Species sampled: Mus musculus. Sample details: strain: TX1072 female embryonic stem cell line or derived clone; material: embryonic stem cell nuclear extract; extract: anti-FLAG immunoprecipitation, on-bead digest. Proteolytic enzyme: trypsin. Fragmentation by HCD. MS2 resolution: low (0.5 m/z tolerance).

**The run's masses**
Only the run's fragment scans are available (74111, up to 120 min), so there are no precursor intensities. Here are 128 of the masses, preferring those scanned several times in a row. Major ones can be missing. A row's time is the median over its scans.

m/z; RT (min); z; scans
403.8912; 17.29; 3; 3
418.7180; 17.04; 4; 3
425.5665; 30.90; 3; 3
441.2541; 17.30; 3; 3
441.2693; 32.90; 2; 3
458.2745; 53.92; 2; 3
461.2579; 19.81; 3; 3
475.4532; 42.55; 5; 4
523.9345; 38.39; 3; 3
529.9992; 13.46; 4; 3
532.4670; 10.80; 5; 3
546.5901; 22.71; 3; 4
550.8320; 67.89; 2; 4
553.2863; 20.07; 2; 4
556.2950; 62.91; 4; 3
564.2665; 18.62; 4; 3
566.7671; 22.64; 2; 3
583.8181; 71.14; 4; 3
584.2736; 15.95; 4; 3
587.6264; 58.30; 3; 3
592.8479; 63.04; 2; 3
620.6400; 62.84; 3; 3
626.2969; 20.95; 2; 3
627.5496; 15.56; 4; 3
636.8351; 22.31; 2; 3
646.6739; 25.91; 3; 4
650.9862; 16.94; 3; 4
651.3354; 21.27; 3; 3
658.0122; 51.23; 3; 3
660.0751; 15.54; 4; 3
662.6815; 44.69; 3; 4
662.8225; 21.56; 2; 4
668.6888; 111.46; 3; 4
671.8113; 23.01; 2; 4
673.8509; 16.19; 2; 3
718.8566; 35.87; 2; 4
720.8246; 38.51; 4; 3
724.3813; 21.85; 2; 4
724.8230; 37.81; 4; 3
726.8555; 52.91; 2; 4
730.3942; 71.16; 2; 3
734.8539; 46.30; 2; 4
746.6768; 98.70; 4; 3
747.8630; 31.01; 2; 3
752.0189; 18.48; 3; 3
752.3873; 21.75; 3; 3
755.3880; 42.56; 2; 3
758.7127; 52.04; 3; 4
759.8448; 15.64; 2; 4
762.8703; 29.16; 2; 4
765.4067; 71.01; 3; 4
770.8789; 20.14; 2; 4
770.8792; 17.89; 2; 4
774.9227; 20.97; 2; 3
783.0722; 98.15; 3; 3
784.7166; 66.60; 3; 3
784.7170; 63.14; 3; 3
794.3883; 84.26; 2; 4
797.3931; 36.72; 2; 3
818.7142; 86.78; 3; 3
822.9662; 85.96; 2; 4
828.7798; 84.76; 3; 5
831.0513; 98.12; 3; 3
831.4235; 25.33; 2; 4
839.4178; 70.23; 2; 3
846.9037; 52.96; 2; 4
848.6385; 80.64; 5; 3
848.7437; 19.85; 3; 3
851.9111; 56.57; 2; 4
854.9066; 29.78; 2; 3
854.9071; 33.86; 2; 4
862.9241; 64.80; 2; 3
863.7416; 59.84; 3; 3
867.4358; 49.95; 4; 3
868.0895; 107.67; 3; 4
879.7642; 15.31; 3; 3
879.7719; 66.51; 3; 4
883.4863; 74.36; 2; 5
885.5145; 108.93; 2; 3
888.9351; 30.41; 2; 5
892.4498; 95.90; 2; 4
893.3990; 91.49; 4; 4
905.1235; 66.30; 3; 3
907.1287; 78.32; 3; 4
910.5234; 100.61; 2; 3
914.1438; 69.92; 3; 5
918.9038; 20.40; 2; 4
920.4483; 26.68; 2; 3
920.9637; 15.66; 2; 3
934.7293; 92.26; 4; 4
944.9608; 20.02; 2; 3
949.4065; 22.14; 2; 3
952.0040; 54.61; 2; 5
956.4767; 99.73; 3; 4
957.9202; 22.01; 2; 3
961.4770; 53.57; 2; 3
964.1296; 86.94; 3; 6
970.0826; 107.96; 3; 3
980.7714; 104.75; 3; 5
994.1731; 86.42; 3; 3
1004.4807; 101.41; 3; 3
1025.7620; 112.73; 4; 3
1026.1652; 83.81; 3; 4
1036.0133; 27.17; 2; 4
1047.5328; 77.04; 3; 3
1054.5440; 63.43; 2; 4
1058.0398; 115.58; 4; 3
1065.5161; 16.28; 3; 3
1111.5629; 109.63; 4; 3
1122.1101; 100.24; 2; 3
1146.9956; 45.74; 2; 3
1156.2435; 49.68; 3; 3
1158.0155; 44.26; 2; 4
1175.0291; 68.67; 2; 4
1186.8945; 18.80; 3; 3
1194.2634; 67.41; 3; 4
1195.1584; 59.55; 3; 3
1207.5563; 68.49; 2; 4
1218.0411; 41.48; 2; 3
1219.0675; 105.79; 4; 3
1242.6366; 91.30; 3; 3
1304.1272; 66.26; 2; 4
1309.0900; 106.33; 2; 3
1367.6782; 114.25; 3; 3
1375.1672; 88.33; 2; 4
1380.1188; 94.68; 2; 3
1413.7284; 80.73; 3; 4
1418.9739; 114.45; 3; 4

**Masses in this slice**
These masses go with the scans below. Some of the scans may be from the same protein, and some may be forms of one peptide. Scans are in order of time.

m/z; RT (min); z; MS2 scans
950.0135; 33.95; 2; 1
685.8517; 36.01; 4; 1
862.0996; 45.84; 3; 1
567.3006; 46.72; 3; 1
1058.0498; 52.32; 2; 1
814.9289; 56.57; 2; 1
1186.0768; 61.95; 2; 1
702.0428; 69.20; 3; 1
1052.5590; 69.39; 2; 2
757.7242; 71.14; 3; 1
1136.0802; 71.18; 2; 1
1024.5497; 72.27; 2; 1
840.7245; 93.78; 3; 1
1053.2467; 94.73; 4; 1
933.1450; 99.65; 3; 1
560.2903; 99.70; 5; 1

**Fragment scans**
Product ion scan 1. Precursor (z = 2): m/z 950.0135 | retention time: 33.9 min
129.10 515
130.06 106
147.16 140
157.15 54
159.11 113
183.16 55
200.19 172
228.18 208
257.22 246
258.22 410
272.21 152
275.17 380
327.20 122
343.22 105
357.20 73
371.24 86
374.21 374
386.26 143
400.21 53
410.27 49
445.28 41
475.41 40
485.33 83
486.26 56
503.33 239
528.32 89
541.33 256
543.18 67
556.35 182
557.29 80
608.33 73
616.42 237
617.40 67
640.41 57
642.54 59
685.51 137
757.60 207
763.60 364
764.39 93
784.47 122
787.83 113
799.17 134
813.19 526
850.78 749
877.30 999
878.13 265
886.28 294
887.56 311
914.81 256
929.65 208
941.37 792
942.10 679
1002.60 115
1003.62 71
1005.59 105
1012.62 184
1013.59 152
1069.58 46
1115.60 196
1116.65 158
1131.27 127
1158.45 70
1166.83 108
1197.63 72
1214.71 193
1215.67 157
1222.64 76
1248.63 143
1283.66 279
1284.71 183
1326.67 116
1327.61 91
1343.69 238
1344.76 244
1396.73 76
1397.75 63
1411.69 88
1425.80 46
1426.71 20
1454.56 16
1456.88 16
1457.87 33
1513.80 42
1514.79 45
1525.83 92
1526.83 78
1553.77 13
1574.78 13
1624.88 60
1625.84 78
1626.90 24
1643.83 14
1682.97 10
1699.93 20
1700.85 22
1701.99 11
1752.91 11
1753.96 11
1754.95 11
Ion assignments: 147.16 = y1 | 275.17 = y2 | 374.21 = y3 | 503.33 = y4 | 616.42 = y5 | 887.56 = y7 | 1002.60 = y8 | 1115.60 = y9 | 1214.71 = y10 | 608.33 = y10²⁺ | 1343.69 = y11 | 1513.80 = y13 | 757.60 = y13²⁺ | 1699.93 = y15 | 850.78 = y15²⁺ | 914.81 = y16²⁺ | 200.19 = b2 | 257.22 = b3 | 386.26 = b4 | 556.35 = b6 | 685.51 = b7 | 784.47 = b8 | 1012.62 = b10 | 1283.66 = b12 | 1396.73 = b13 | 1525.83 = b14 | 763.60 = b14²⁺ | 1752.91 = b16 | 877.30 = b16²⁺ | 129.10 = y1-H2O | 357.20 = y3-NH3 | 485.33 = y4-H2O | 1197.63 = y10-NH3 | 1326.67 = y11-NH3 | 1625.84 = y14-NH3 | 183.16 = b2-NH3 | 528.32 = a6 | 813.19 = b15²⁺ or y14-H2O²⁺ | 941.37 = p-H2O²⁺ | 557.29 = b6 iso1 | 617.40 = y5 iso1 | 1003.62 = y8 iso1 | 1116.65 = y9 iso1 | 1215.67 = y10 iso1 | 1284.71 = b12 iso1 | 1327.61 = y11-NH3 iso1 | 1344.76 = y11 iso1 | 1397.75 = b13 iso1 | 1514.79 = y13 iso1 | 1526.83 = b14 iso1 | 1626.90 = y14-NH3 iso1 | 1700.85 = y15 iso1 | 1753.96 = b16 iso1
Ranked matches:
#1 AKGEGIEVLDRDIEVQK, secure, 99%
Source protein: Liprin-beta-1 (Ppfibp1, Q8C8U0)

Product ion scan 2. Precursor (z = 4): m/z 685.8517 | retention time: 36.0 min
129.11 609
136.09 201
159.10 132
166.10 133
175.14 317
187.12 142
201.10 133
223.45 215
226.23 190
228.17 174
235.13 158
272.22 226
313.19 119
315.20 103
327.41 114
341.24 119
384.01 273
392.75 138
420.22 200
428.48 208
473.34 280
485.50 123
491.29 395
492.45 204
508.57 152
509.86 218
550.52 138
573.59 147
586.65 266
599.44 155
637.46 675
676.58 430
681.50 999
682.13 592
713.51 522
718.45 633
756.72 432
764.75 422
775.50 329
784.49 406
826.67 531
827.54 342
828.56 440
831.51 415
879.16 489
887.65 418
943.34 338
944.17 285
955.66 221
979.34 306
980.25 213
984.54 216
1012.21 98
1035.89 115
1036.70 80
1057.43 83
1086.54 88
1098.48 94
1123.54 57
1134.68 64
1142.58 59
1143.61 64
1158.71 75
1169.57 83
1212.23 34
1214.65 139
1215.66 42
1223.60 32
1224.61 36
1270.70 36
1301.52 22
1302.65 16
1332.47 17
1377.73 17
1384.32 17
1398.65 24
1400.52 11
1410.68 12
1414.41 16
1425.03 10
Ion assignments: 175.14 = y1 | 420.22 = y4 | 491.29 = y5 | 718.45 = y7 | 831.51 = y8 | 1398.65 = y13 | 509.86 = y14³⁺ | 828.56 = y15²⁺ | 879.16 = y16²⁺ | 586.65 = y16³⁺ | 943.34 = y17²⁺ | 979.34 = y18²⁺ | 1035.89 = y19²⁺ | 1086.54 = y20²⁺ | 1134.68 = y21²⁺ | 756.72 = y21³⁺ | 315.20 = b3 | 473.34 = b5 | 784.49 = b8 | 392.75 = b8²⁺ | 428.48 = b9²⁺ | 984.54 = b10 | 1214.65 = b12 | 955.66 = b18²⁺ | 637.46 = b18³⁺ | 1012.21 = b19²⁺ | 226.23 = b2-H2O | 129.11 = a1 | 681.50 = p-H2O⁴⁺ | 1215.66 = b12 iso1
Ranked matches:
#1 RSASAPTLAETEKETAEHLNLAGTSR, secure, 99%
Source protein: a variant or close relative of Liprin-beta-1 (Ppfibp1, Q8C8U0)

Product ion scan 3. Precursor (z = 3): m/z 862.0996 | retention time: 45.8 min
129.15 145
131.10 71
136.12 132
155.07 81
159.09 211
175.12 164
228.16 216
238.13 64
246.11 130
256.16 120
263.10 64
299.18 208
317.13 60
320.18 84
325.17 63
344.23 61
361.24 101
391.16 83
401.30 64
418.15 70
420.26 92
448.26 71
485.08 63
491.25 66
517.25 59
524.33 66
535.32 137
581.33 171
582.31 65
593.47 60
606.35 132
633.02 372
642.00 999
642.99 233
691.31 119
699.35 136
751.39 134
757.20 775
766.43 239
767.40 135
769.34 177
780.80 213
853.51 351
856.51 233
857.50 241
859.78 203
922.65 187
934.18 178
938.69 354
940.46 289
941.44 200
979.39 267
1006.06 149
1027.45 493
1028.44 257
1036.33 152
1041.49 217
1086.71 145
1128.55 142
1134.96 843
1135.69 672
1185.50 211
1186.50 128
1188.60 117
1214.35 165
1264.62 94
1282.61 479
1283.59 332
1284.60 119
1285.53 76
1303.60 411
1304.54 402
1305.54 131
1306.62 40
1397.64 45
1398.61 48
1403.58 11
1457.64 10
Against scan 2, this peptide measures about 156.10 Da lighter. Shared peaks include scan 2's y1, y4, y5, y18²⁺, y21²⁺ and y21³⁺. Shifted by that mass, divided by the ion's charge: scan 2's b3 to 159.09 (b2 here), b5 to 317.13 (b4 here), b19²⁺ to 934.18 (b18²⁺ here).
Ion assignments: 175.12 = y1 | 420.26 = y4 | 491.25 = y5 | 485.08 = y9²⁺ | 979.39 = y18²⁺ | 1134.96 = y21²⁺ | 757.20 = y21³⁺ | 159.09 = b2 | 246.11 = b3 | 317.13 = b4 | 699.35 = b8 | 934.18 = b18²⁺ | 228.16 = b3-H2O | 299.18 = b4-H2O | 131.10 = a2
Ranked matches:
#1 SASAPTLAETEKETAEHLNLAGTSR, secure, 99%
Source protein: a variant or close relative of Liprin-beta-1 (Ppfibp1, Q8C8U0)

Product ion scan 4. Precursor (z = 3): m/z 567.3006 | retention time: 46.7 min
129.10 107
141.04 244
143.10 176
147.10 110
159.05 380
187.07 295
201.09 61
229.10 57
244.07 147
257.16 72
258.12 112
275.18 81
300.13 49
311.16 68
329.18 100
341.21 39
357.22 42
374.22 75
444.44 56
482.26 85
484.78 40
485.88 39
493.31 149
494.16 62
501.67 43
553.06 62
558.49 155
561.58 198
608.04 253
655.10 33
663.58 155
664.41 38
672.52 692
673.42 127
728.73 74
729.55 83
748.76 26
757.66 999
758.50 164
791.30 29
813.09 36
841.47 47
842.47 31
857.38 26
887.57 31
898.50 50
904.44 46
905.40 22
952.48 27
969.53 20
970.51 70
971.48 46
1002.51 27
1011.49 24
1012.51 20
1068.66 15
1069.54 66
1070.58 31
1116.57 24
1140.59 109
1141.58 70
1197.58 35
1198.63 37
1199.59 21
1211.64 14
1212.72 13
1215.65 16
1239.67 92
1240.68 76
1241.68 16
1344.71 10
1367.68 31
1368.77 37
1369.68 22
Relative to scan 1, the neutral mass is about 199.13 Da lighter. Shared peaks include that scan's y1, y2, y3, y7, y8, y10²⁺ and y13²⁺. Shifted by that mass: scan 1's b4 to 187.07 (b2 here), b13 to 1197.58 (b11 here).
Ion assignments: 147.10 = y1 | 275.18 = y2 | 374.22 = y3 | 887.57 = y7 | 444.44 = y7²⁺ | 1002.51 = y8 | 501.67 = y8²⁺ | 558.49 = y9²⁺ | 608.04 = y10²⁺ | 672.52 = y11²⁺ | 757.66 = y13²⁺ | 187.07 = b2 | 244.07 = b3 | 969.53 = b9 | 1197.58 = b11 | 129.10 = y1-H2O | 257.16 = y2-H2O | 258.12 = y2-NH3 | 952.48 = b9-NH3 | 159.05 = a2 | 663.58 = y11-H2O²⁺ or b12²⁺ | 561.58 = p-H2O³⁺
Ranked matches:
#1 GEGIEVLDRDIEVQK, secure, 99%
Source protein: Liprin-beta-1 (Ppfibp1, Q8C8U0)

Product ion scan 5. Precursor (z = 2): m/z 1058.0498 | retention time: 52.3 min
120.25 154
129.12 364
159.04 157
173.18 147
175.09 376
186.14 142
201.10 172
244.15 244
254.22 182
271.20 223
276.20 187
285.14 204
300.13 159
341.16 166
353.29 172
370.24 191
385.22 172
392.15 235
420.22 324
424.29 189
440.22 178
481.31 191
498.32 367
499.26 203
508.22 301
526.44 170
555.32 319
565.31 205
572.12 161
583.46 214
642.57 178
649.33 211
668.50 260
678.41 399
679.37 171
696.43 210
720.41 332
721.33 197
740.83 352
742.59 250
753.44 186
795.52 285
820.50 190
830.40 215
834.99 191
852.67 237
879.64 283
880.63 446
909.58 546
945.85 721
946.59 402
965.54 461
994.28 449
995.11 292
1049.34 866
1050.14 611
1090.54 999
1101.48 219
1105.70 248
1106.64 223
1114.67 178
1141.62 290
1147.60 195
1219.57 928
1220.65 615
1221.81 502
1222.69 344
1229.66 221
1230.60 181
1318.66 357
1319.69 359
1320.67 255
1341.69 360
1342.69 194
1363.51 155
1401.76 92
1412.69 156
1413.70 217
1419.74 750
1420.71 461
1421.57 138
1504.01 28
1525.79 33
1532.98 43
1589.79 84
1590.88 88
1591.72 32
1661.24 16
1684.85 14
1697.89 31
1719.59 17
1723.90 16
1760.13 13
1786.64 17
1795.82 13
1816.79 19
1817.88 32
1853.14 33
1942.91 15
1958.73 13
Ion assignments: 175.09 = y1 | 392.15 = y3 | 720.41 = y6 | 1090.54 = y10 | 1219.57 = y11 | 1318.66 = y12 | 1419.74 = y13 | 1532.98 = y14 | 1589.79 = y15 | 795.52 = y15²⁺ | 880.63 = y17²⁺ | 965.54 = y19²⁺ | 994.28 = y20²⁺ | 129.12 = b2 | 186.14 = b3 | 526.44 = b7 | 583.46 = b8 | 696.43 = b9 | 1723.90 = b19 | 1401.76 = y13-H2O | 1684.85 = y16-H2O | 508.22 = b7-H2O | 565.31 = b8-H2O | 678.41 = b9-H2O | 271.20 = a4 | 385.22 = a6 | 498.32 = a7 | 555.32 = a8 | 668.50 = a9 | 1049.34 = p-H2O²⁺ | 679.37 = b9-H2O iso1 | 721.33 = y6 iso1 | 1220.65 = y11 iso1 | 1319.69 = y12 iso1 | 1420.71 = y13 iso1 | 1590.88 = y15 iso1
Ranked matches:
#1 GAGIGGLGITVEGPSESKINCR, secure, 98%
Source protein: Filamin-B (Flnb, Q80X90)

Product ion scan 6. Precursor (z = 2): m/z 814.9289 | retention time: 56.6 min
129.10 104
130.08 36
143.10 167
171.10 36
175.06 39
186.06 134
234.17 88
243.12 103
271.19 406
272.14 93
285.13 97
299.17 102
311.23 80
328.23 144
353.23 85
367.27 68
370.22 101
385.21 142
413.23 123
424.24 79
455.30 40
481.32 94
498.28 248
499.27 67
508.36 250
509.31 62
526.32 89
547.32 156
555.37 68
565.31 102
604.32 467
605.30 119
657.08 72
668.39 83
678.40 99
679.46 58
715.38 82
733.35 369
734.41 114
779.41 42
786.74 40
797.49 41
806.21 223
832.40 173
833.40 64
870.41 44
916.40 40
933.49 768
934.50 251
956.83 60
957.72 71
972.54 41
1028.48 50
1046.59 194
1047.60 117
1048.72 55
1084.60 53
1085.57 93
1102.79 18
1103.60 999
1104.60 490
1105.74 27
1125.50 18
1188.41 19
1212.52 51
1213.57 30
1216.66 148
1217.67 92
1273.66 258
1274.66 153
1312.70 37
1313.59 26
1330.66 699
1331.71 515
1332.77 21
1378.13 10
Against scan 5, the neutral mass is about 486.24 Da lighter. Shared peaks include scan 5's b2, b3 and b7. Moved by the same mass: that scan's y6 to 234.17 (y2 here), y10 to 604.32 (y6 here), y11 to 733.35 (y7 here), y12 to 832.40 (y8 here), y13 to 933.49 (y9 here).
Ion assignments: 234.17 = y2 | 547.32 = y5 | 604.32 = y6 | 733.35 = y7 | 832.40 = y8 | 933.49 = y9 | 1046.59 = y10 | 1103.60 = y11 | 1216.66 = y12 | 1273.66 = y13 | 1330.66 = y14 | 129.10 = b2 | 186.06 = b3 | 299.17 = b4 | 413.23 = b6 | 526.32 = b7 | 797.49 = b10 | 715.38 = y7-H2O | 916.40 = y9-NH3 | 1028.48 = y10-H2O | 1085.57 = y11-H2O | 1312.70 = y14-H2O | 508.36 = b7-H2O | 565.31 = b8-H2O | 678.40 = b9-H2O | 779.41 = b10-H2O | 271.19 = a4 | 328.23 = a5 | 385.21 = a6 | 498.28 = a7 | 555.37 = a8 | 668.39 = a9 | 806.21 = p-H2O²⁺ | 605.30 = y6 iso1 | 734.41 = y7 iso1 | 833.40 = y8 iso1 | 934.50 = y9 iso1 | 1047.60 = y10 iso1 | 1104.60 = y11 iso1 | 1217.67 = y12 iso1 | 1274.66 = y13 iso1 | 1331.71 = y14 iso1
Ranked matches:
#1 GAGIGGLGITVEGPSESK, secure, 99%
Source protein: Filamin-B (Flnb, Q80X90)

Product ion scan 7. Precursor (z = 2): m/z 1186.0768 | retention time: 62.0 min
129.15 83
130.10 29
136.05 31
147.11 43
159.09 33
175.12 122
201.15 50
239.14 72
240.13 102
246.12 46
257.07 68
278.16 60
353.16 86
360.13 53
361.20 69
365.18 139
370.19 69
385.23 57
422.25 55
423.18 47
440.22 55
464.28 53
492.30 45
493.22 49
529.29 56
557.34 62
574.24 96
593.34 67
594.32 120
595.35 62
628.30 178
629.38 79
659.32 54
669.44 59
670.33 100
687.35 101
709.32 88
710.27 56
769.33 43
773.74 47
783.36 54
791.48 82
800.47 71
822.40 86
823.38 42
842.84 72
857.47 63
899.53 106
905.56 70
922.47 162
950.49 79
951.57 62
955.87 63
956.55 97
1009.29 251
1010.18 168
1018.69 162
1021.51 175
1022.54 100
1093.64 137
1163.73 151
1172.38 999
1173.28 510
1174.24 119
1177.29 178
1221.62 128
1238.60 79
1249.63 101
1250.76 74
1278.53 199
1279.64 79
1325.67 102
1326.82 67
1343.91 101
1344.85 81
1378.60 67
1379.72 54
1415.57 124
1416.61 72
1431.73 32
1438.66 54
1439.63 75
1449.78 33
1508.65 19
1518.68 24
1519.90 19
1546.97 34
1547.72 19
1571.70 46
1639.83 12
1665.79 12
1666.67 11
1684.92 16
Ion assignments: 147.11 = y1 | 278.16 = y2 | 365.18 = y3 | 464.28 = y4 | 593.34 = y5 | 922.47 = y8 | 1221.62 = y11 | 1278.53 = y12 | 1415.57 = y13 | 1571.70 = y15 | 899.53 = y17²⁺ | 1021.51 = y19²⁺ | 129.15 = b2 | 574.24 = b6 | 687.35 = b7 | 800.47 = b8 | 857.47 = b9 | 956.55 = b10 | 1093.64 = b11 | 1449.78 = b15 | 1546.97 = b16 | 557.34 = b6-NH3 | 669.44 = b7-H2O | 670.33 = b7-NH3 | 783.36 = b8-NH3 | 1431.73 = b15-H2O | 659.32 = a7 | 1177.29 = p-H2O²⁺ | 1279.64 = y12 iso1 | 1416.61 = y13 iso1
Ranked matches:
#1 AGSNMLLIGVHGPTTPCEEVSMK, secure, 99%
Source protein: Filamin-B (Flnb, Q80X90)

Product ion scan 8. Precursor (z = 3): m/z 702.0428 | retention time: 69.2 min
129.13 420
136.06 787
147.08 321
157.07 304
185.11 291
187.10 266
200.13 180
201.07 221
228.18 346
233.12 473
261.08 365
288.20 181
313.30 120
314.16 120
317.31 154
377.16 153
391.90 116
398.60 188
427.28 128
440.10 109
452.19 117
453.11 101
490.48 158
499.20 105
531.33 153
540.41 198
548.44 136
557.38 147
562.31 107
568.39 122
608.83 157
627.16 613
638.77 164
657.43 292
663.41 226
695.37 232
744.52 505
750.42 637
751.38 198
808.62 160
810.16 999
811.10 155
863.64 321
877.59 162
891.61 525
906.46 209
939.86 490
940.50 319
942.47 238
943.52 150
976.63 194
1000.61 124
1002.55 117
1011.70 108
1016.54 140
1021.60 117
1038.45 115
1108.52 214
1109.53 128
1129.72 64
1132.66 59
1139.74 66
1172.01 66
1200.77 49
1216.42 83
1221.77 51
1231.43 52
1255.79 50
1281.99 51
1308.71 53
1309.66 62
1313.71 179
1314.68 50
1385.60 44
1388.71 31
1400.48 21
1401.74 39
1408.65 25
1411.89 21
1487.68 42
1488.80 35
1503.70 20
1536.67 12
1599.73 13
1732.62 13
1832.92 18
Ion assignments: 147.08 = y1 | 562.31 = y5 | 663.41 = y6 | 750.42 = y7 | 906.46 = y9 | 1021.60 = y10 | 1108.52 = y11 | 1221.77 = y12 | 1308.71 = y13 | 1536.67 = y15 | 185.11 = b2 | 568.39 = b7 | 499.20 = b11²⁺ | 1255.79 = b14 | 129.13 = y1-H2O | 157.07 = a2 | 751.38 = y7 iso1 | 1109.53 = y11 iso1
Ranked matches:
#1 AILGAAAEVSLSDGVSTSSLQK, secure, 99%
Source protein: Liprin-beta-1 (Ppfibp1, Q8C8U0)

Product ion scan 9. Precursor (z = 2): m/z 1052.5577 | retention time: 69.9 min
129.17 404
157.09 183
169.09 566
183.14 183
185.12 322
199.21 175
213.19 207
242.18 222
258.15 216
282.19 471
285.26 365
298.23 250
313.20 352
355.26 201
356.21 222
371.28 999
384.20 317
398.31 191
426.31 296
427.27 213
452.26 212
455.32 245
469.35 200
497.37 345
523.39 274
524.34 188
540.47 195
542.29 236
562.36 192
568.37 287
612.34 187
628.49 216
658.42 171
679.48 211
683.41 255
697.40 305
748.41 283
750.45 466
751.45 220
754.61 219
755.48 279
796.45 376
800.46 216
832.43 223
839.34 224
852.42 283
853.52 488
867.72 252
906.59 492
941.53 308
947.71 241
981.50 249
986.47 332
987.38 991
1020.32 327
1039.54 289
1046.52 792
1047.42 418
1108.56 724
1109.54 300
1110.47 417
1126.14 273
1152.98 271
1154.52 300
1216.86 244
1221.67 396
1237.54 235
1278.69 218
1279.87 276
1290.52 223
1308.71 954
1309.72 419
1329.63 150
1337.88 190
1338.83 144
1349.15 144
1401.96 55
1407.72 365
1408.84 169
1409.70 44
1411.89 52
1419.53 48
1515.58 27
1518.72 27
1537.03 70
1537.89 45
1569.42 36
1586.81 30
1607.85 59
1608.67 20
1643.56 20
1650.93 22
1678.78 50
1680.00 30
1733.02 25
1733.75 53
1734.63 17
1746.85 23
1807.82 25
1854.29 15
Same neutral mass as scan 8, at another charge. Shared peaks include scan 8's b2, b7, y5, y7, y9, y11, y12 and y13.
Ion assignments: 562.36 = y5 | 750.45 = y7 | 906.59 = y9 | 1108.56 = y11 | 1221.67 = y12 | 1308.71 = y13 | 1407.72 = y14 | 1607.85 = y16 | 1678.78 = y17 | 185.12 = b2 | 298.23 = b3 | 355.26 = b4 | 426.31 = b5 | 497.37 = b6 | 568.37 = b7 | 697.40 = b8 | 796.45 = b9 | 129.17 = y1-H2O | 258.15 = y2-NH3 | 371.28 = y3-NH3 | 832.43 = y8-NH3 | 1518.72 = y15-H2O | 1733.02 = y18-NH3 | 679.48 = b8-H2O | 157.09 = a2 | 398.31 = a5 | 469.35 = a6 | 540.47 = a7 | 751.45 = y7 iso1 | 1109.54 = y11 iso1 | 1309.72 = y13 iso1 | 1408.84 = y14 iso1 | 1608.67 = y16 iso1
Ranked matches:
#1 AILGAAAEVSLSDGVSTSSLQK, secure, 99%
Source protein: Liprin-beta-1 (Ppfibp1, Q8C8U0)

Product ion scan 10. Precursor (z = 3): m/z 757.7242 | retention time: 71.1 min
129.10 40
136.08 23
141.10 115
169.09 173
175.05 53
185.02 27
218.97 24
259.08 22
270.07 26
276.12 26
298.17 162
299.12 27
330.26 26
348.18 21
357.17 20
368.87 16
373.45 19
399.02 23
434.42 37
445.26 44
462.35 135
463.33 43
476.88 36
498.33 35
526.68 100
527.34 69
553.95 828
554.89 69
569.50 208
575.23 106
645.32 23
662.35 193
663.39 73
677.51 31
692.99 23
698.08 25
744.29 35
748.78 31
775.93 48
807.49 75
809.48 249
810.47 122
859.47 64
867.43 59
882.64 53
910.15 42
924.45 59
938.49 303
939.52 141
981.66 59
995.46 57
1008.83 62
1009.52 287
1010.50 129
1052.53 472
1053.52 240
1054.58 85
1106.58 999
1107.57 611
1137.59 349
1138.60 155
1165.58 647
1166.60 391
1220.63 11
Ion assignments: 175.05 = y1 | 276.12 = y2 | 462.35 = y3 | 575.23 = y4 | 662.35 = y5 | 809.48 = y6 | 938.49 = y7 | 1009.52 = y8 | 1106.58 = y9 | 553.95 = y9²⁺ | 910.15 = y16²⁺ | 129.10 = b2 | 924.45 = b10 | 995.46 = b11 | 498.33 = b11²⁺ | 1052.53 = b12 | 526.68 = b12²⁺ | 1165.58 = b13 | 259.08 = y2-NH3 | 445.26 = y3-NH3 | 645.32 = y5-NH3 | 169.09 = b3-NH3 | 463.33 = y3 iso1 | 663.39 = y5 iso1 | 810.47 = y6 iso1 | 939.52 = y7 iso1 | 1010.50 = y8 iso1 | 1053.52 = b12 iso1 | 1107.57 = y9 iso1 | 1166.60 = b13 iso1
Ranked matches:
#1 AGGPGLERGEAGIPAEFSIWTR, secure, 99%
Source protein: Filamin-B (Flnb, Q80X90)

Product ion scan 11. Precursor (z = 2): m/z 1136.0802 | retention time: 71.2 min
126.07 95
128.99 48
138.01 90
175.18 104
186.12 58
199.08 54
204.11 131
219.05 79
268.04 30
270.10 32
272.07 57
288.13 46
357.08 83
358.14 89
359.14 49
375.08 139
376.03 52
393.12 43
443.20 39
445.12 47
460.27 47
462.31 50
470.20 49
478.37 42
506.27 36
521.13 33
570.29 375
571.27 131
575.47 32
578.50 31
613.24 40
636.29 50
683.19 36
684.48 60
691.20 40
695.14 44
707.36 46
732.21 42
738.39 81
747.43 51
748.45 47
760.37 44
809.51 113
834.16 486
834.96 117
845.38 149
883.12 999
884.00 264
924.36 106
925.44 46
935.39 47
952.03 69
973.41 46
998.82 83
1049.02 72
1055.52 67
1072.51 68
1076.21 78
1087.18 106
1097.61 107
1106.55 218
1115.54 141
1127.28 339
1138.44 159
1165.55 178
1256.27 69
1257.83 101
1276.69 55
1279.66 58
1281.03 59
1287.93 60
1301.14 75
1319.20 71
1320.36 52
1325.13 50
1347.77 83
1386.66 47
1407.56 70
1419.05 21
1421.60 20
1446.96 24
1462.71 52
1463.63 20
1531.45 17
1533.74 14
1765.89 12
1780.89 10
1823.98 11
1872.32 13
The same neutral mass as scan 10, at another charge and at about the same time. The peaks in common include scan 10's b2, b10, b13, y1, y3, y4, y6 and y9.
Ion assignments: 175.18 = y1 | 462.31 = y3 | 575.47 = y4 | 809.51 = y6 | 1106.55 = y9 | 1276.69 = y11 | 1347.77 = y12 | 1533.74 = y14 | 845.38 = y15²⁺ | 128.99 = b2 | 186.12 = b3 | 738.39 = b8 | 924.36 = b10 | 1165.55 = b13 | 1462.71 = b16 | 998.82 = b20²⁺ | 445.12 = y3-NH3 | 1127.28 = p-H2O²⁺ | 925.44 = b10 iso1 | 1463.63 = b16 iso1
Ranked matches:
#1 AGGPGLERGEAGIPAEFSIWTR, secure, 99%
Source protein: Filamin-B (Flnb, Q80X90)

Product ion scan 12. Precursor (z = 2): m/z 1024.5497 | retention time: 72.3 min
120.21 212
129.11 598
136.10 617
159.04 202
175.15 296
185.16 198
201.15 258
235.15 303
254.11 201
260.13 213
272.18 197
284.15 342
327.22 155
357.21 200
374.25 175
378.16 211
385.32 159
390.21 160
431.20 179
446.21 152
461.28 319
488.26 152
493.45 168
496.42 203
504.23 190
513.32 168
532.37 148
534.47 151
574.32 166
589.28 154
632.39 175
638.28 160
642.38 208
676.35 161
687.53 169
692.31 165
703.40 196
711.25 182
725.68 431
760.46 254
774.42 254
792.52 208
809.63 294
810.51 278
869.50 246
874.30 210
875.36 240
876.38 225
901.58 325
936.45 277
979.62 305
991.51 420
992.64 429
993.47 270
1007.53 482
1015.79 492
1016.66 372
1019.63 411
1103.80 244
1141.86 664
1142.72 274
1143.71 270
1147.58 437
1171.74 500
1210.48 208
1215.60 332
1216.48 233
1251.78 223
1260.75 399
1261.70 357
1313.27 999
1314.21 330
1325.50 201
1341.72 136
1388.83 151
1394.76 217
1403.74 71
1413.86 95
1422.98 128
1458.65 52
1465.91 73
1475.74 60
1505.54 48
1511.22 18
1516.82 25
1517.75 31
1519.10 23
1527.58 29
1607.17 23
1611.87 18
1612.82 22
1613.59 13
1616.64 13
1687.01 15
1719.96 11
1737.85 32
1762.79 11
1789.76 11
Ion assignments: 260.13 = y2 | 374.25 = y3 | 461.28 = y4 | 574.32 = y5 | 703.40 = y6 | 774.42 = y7 | 1147.58 = y10 | 1260.75 = y11 | 1388.83 = y12 | 1516.82 = y13 | 809.63 = y14²⁺ | 874.30 = y15²⁺ | 431.20 = b4 | 532.37 = b5 | 901.58 = b8 | 129.11 = y1-H2O | 357.21 = y3-NH3 | 284.15 = b3-H2O | 642.38 = b6-H2O | 504.23 = a5 | 632.39 = a6 | 760.46 = a7 | 1015.79 = p-H2O²⁺ | 1261.70 = y11 iso1
Ranked matches:
#1 TSLETQKLELMAEISNLK, secure, 99%
Source protein: Liprin-beta-1 (Ppfibp1, Q8C8U0)

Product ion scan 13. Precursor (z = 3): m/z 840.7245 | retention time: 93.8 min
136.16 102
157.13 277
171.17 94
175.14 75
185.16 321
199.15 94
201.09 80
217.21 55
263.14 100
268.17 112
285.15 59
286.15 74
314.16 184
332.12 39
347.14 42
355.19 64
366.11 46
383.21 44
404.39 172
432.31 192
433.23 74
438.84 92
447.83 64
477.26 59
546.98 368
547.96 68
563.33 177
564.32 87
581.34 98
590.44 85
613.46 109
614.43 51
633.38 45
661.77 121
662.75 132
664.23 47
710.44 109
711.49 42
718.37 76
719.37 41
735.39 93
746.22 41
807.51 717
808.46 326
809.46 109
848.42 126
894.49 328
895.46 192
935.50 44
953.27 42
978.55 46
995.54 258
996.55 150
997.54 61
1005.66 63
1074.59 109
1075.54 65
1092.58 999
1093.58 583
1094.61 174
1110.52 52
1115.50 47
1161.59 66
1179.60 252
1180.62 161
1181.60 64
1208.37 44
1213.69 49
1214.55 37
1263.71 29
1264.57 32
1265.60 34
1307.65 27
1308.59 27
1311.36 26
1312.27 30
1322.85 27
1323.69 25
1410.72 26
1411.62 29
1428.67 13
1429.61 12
Ion assignments: 175.14 = y1 | 432.31 = y4 | 563.33 = y5 | 710.44 = y6 | 807.51 = y7 | 404.39 = y7²⁺ | 894.49 = y8 | 447.83 = y8²⁺ | 1092.58 = y10 | 546.98 = y10²⁺ | 1179.60 = y11 | 590.44 = y11²⁺ | 1307.65 = y12 | 1410.72 = y13 | 185.16 = b2 | 314.16 = b3 | 477.26 = b4 | 735.39 = b7 | 848.42 = b8 | 1110.52 = b10 | 1213.69 = b11 | 1428.67 = b13 | 1074.59 = y10-H2O | 1161.59 = y11-H2O | 581.34 = y11-H2O²⁺ | 718.37 = b7-NH3 | 1411.62 = b13-NH3 | 286.15 = a3 | 157.13 = a2 or y1-H2O | 995.54 = y9 or b9 | 136.16 = imm Y | 433.23 = y4 iso1 | 711.49 = y6 iso1 | 719.37 = b7-NH3 iso1 | 808.46 = y7 iso1 | 895.46 = y8 iso1 | 1093.58 = y10 iso1 | 1180.62 = y11 iso1 | 1214.55 = b11 iso1 | 1308.59 = y12 iso1 | 1429.61 = b13 iso1
Ranked matches:
#1 ALEYSNGIFDCQSPTSPFMGSLR, secure, 99%
Source protein: Liprin-beta-1 (Ppfibp1, Q8C8U0)

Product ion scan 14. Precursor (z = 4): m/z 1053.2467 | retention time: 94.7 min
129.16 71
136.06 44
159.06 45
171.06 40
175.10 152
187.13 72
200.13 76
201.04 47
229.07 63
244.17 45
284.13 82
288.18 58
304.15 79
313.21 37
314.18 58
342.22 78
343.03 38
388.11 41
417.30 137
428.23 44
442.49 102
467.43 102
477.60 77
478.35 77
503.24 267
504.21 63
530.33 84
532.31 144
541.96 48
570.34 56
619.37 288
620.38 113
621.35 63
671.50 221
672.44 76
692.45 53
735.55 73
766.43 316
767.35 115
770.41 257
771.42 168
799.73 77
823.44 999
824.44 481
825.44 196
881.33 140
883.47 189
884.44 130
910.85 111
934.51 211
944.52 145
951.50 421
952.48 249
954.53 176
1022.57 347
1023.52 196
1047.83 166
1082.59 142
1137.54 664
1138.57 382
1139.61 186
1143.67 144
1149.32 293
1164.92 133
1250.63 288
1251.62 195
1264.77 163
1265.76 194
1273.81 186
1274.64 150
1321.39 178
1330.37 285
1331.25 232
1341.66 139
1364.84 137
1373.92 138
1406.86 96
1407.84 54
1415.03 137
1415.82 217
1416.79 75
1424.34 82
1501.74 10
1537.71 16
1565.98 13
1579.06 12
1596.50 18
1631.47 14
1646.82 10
Ion assignments: 175.10 = y1 | 304.15 = y2 | 417.30 = y3 | 532.31 = y4 | 619.37 = y5 | 766.43 = y6 | 823.44 = y7 | 951.50 = y8 | 1022.57 = y9 | 1137.54 = y10 | 1250.63 = y11 | 388.11 = b3 | 503.24 = b4 | 671.50 = b6 | 770.41 = b7 | 883.47 = b8 | 442.49 = b8²⁺ | 954.53 = b9 | 1082.59 = b10 | 541.96 = b10²⁺ | 570.34 = b11²⁺ | 735.55 = b14²⁺ | 944.52 = b18²⁺ | 1273.81 = b24²⁺ | 1330.37 = b25²⁺ | 1373.92 = b26²⁺ | 1424.34 = b27²⁺ | 934.51 = y8-NH3 | 1264.77 = b24-H2O²⁺ | 504.21 = b4 iso1 | 620.38 = y5 iso1 | 672.44 = b6 iso1 | 767.35 = y6 iso1 | 824.44 = y7 iso1 | 884.44 = b8 iso1 | 952.48 = y8 iso1 | 1023.52 = y9 iso1 | 1138.57 = y10 iso1 | 1251.62 = y11 iso1
Ranked matches:
#1 KMQDPAVLAQGQDSECEGLFHSSSISTLLDAQGFSDLER, secure, 99%
Source protein: Liprin-beta-1 (Ppfibp1, Q8C8U0)

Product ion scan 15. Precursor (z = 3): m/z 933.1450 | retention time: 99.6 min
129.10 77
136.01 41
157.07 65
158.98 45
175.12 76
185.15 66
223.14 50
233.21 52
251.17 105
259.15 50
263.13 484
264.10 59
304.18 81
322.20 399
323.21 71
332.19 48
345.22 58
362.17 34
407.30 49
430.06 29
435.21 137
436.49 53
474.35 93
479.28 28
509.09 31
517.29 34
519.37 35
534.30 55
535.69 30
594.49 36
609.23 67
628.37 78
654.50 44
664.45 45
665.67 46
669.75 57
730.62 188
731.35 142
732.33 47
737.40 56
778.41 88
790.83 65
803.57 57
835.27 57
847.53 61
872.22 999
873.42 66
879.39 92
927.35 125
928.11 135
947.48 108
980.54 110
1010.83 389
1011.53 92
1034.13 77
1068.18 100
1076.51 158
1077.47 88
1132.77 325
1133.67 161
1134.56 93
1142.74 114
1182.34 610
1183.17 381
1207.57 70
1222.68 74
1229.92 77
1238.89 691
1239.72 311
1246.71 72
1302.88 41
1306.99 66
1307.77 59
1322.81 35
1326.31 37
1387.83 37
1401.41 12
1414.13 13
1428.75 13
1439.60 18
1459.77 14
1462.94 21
Ion assignments: 175.12 = y1 | 345.22 = y3 | 731.35 = y6 | 947.48 = y8 | 1076.51 = y9 | 1207.57 = y10 | 790.83 = y13²⁺ | 847.53 = y14²⁺ | 1010.83 = y17²⁺ | 1068.18 = y18²⁺ | 1132.77 = y19²⁺ | 1182.34 = y20²⁺ | 1238.89 = y21²⁺ | 872.22 = y22³⁺ | 185.15 = b2 | 322.20 = b3 | 435.21 = b4 | 534.30 = b5 | 332.19 = b6²⁺ | 778.41 = b7 | 1459.77 = b13 | 730.62 = b13²⁺ | 1034.13 = b18²⁺ | 304.18 = b3-H2O | 407.30 = a4 | 474.35 = y4 or y8²⁺ | 927.35 = p-H2O³⁺ | 732.33 = y6 iso1 | 1077.47 = y9 iso1
Ranked matches:
#1 ALHLVEDLRGLLEMMETDEKEGLR, secure, 99%
Source protein: Liprin-beta-1 (Ppfibp1, Q8C8U0)

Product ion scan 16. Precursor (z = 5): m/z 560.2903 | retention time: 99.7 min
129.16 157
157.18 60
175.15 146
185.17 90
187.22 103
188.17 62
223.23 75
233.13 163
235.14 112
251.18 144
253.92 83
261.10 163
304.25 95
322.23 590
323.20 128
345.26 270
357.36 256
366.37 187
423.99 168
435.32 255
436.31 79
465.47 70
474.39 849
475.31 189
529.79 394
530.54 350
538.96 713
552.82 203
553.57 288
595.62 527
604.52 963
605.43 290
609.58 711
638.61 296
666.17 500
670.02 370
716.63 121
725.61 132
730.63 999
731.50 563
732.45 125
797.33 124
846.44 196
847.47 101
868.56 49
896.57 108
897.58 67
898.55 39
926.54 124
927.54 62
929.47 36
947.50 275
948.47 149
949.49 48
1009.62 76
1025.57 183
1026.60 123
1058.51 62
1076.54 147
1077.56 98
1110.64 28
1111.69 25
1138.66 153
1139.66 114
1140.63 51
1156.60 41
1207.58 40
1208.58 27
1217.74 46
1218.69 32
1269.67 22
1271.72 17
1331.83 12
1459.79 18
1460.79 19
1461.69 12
Same neutral mass as scan 15, in a different charge state and at about the same time. Recurring here: scan 15's b4, b13, b13²⁺, y1, y3, y8, y9 and y10.
Ion assignments: 175.15 = y1 | 345.26 = y3 | 474.39 = y4 | 366.37 = y6²⁺ | 846.44 = y7 | 423.99 = y7²⁺ | 947.50 = y8 | 1076.54 = y9 | 538.96 = y9²⁺ | 1207.58 = y10 | 604.52 = y10²⁺ | 670.02 = y11²⁺ | 185.17 = b2 | 322.23 = b3 | 435.32 = b4 | 552.82 = b10²⁺ | 1217.74 = b11 | 609.58 = b11²⁺ | 666.17 = b12²⁺ | 1459.79 = b13 | 730.63 = b13²⁺ | 929.47 = y8-H2O | 1058.51 = y9-H2O | 304.25 = b3-H2O | 436.31 = b4 iso1 | 475.31 = y4 iso1 | 948.47 = y8 iso1 | 1077.56 = y9 iso1 | 1208.58 = y10 iso1 | 1218.69 = b11 iso1 | 1460.79 = b13 iso1
Ranked matches:
#1 ALHLVEDLRGLLEMMETDEKEGLR, secure, 99%
Source protein: Liprin-beta-1 (Ppfibp1, Q8C8U0)

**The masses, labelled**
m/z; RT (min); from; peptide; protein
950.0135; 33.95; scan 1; AKGEGIEVLDRDIEVQK; Ppfibp1
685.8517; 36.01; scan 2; RSASAPTLAETEKETAEHLNLAGTSR; a variant or close relative of Ppfibp1
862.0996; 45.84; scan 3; SASAPTLAETEKETAEHLNLAGTSR; a variant or close relative of Ppfibp1
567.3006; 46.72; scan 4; GEGIEVLDRDIEVQK; Ppfibp1
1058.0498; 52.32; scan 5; GAGIGGLGITVEGPSESKINCR; Flnb
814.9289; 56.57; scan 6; GAGIGGLGITVEGPSESK; Flnb
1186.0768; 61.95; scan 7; AGSNMLLIGVHGPTTPCEEVSMK; Flnb
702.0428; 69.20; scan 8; AILGAAAEVSLSDGVSTSSLQK; Ppfibp1
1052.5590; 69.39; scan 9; AILGAAAEVSLSDGVSTSSLQK; Ppfibp1
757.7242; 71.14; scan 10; AGGPGLERGEAGIPAEFSIWTR; Flnb
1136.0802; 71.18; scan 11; AGGPGLERGEAGIPAEFSIWTR; Flnb
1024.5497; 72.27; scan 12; TSLETQKLELMAEISNLK; Ppfibp1
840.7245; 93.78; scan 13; ALEYSNGIFDCQSPTSPFMGSLR; Ppfibp1
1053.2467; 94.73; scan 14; KMQDPAVLAQGQDSECEGLFHSSSISTLLDAQGFSDLER; Ppfibp1
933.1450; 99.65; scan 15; ALHLVEDLRGLLEMMETDEKEGLR; Ppfibp1
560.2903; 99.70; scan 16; ALHLVEDLRGLLEMMETDEKEGLR; Ppfibp1

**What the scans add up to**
- Scans 1, 2, 3, 4, 8, 9, 12, 13, 14, 15 and 16: 9 peptides of Liprin-beta-1 (Ppfibp1, Q8C8U0) or of its close relatives.
- Scans 5, 6, 7, 10 and 11: 4 peptides of Filamin-B (Flnb, Q80X90). These scans cover residues 1355-1376, 2198-2219 and 2540-2562 of its 2602 residues.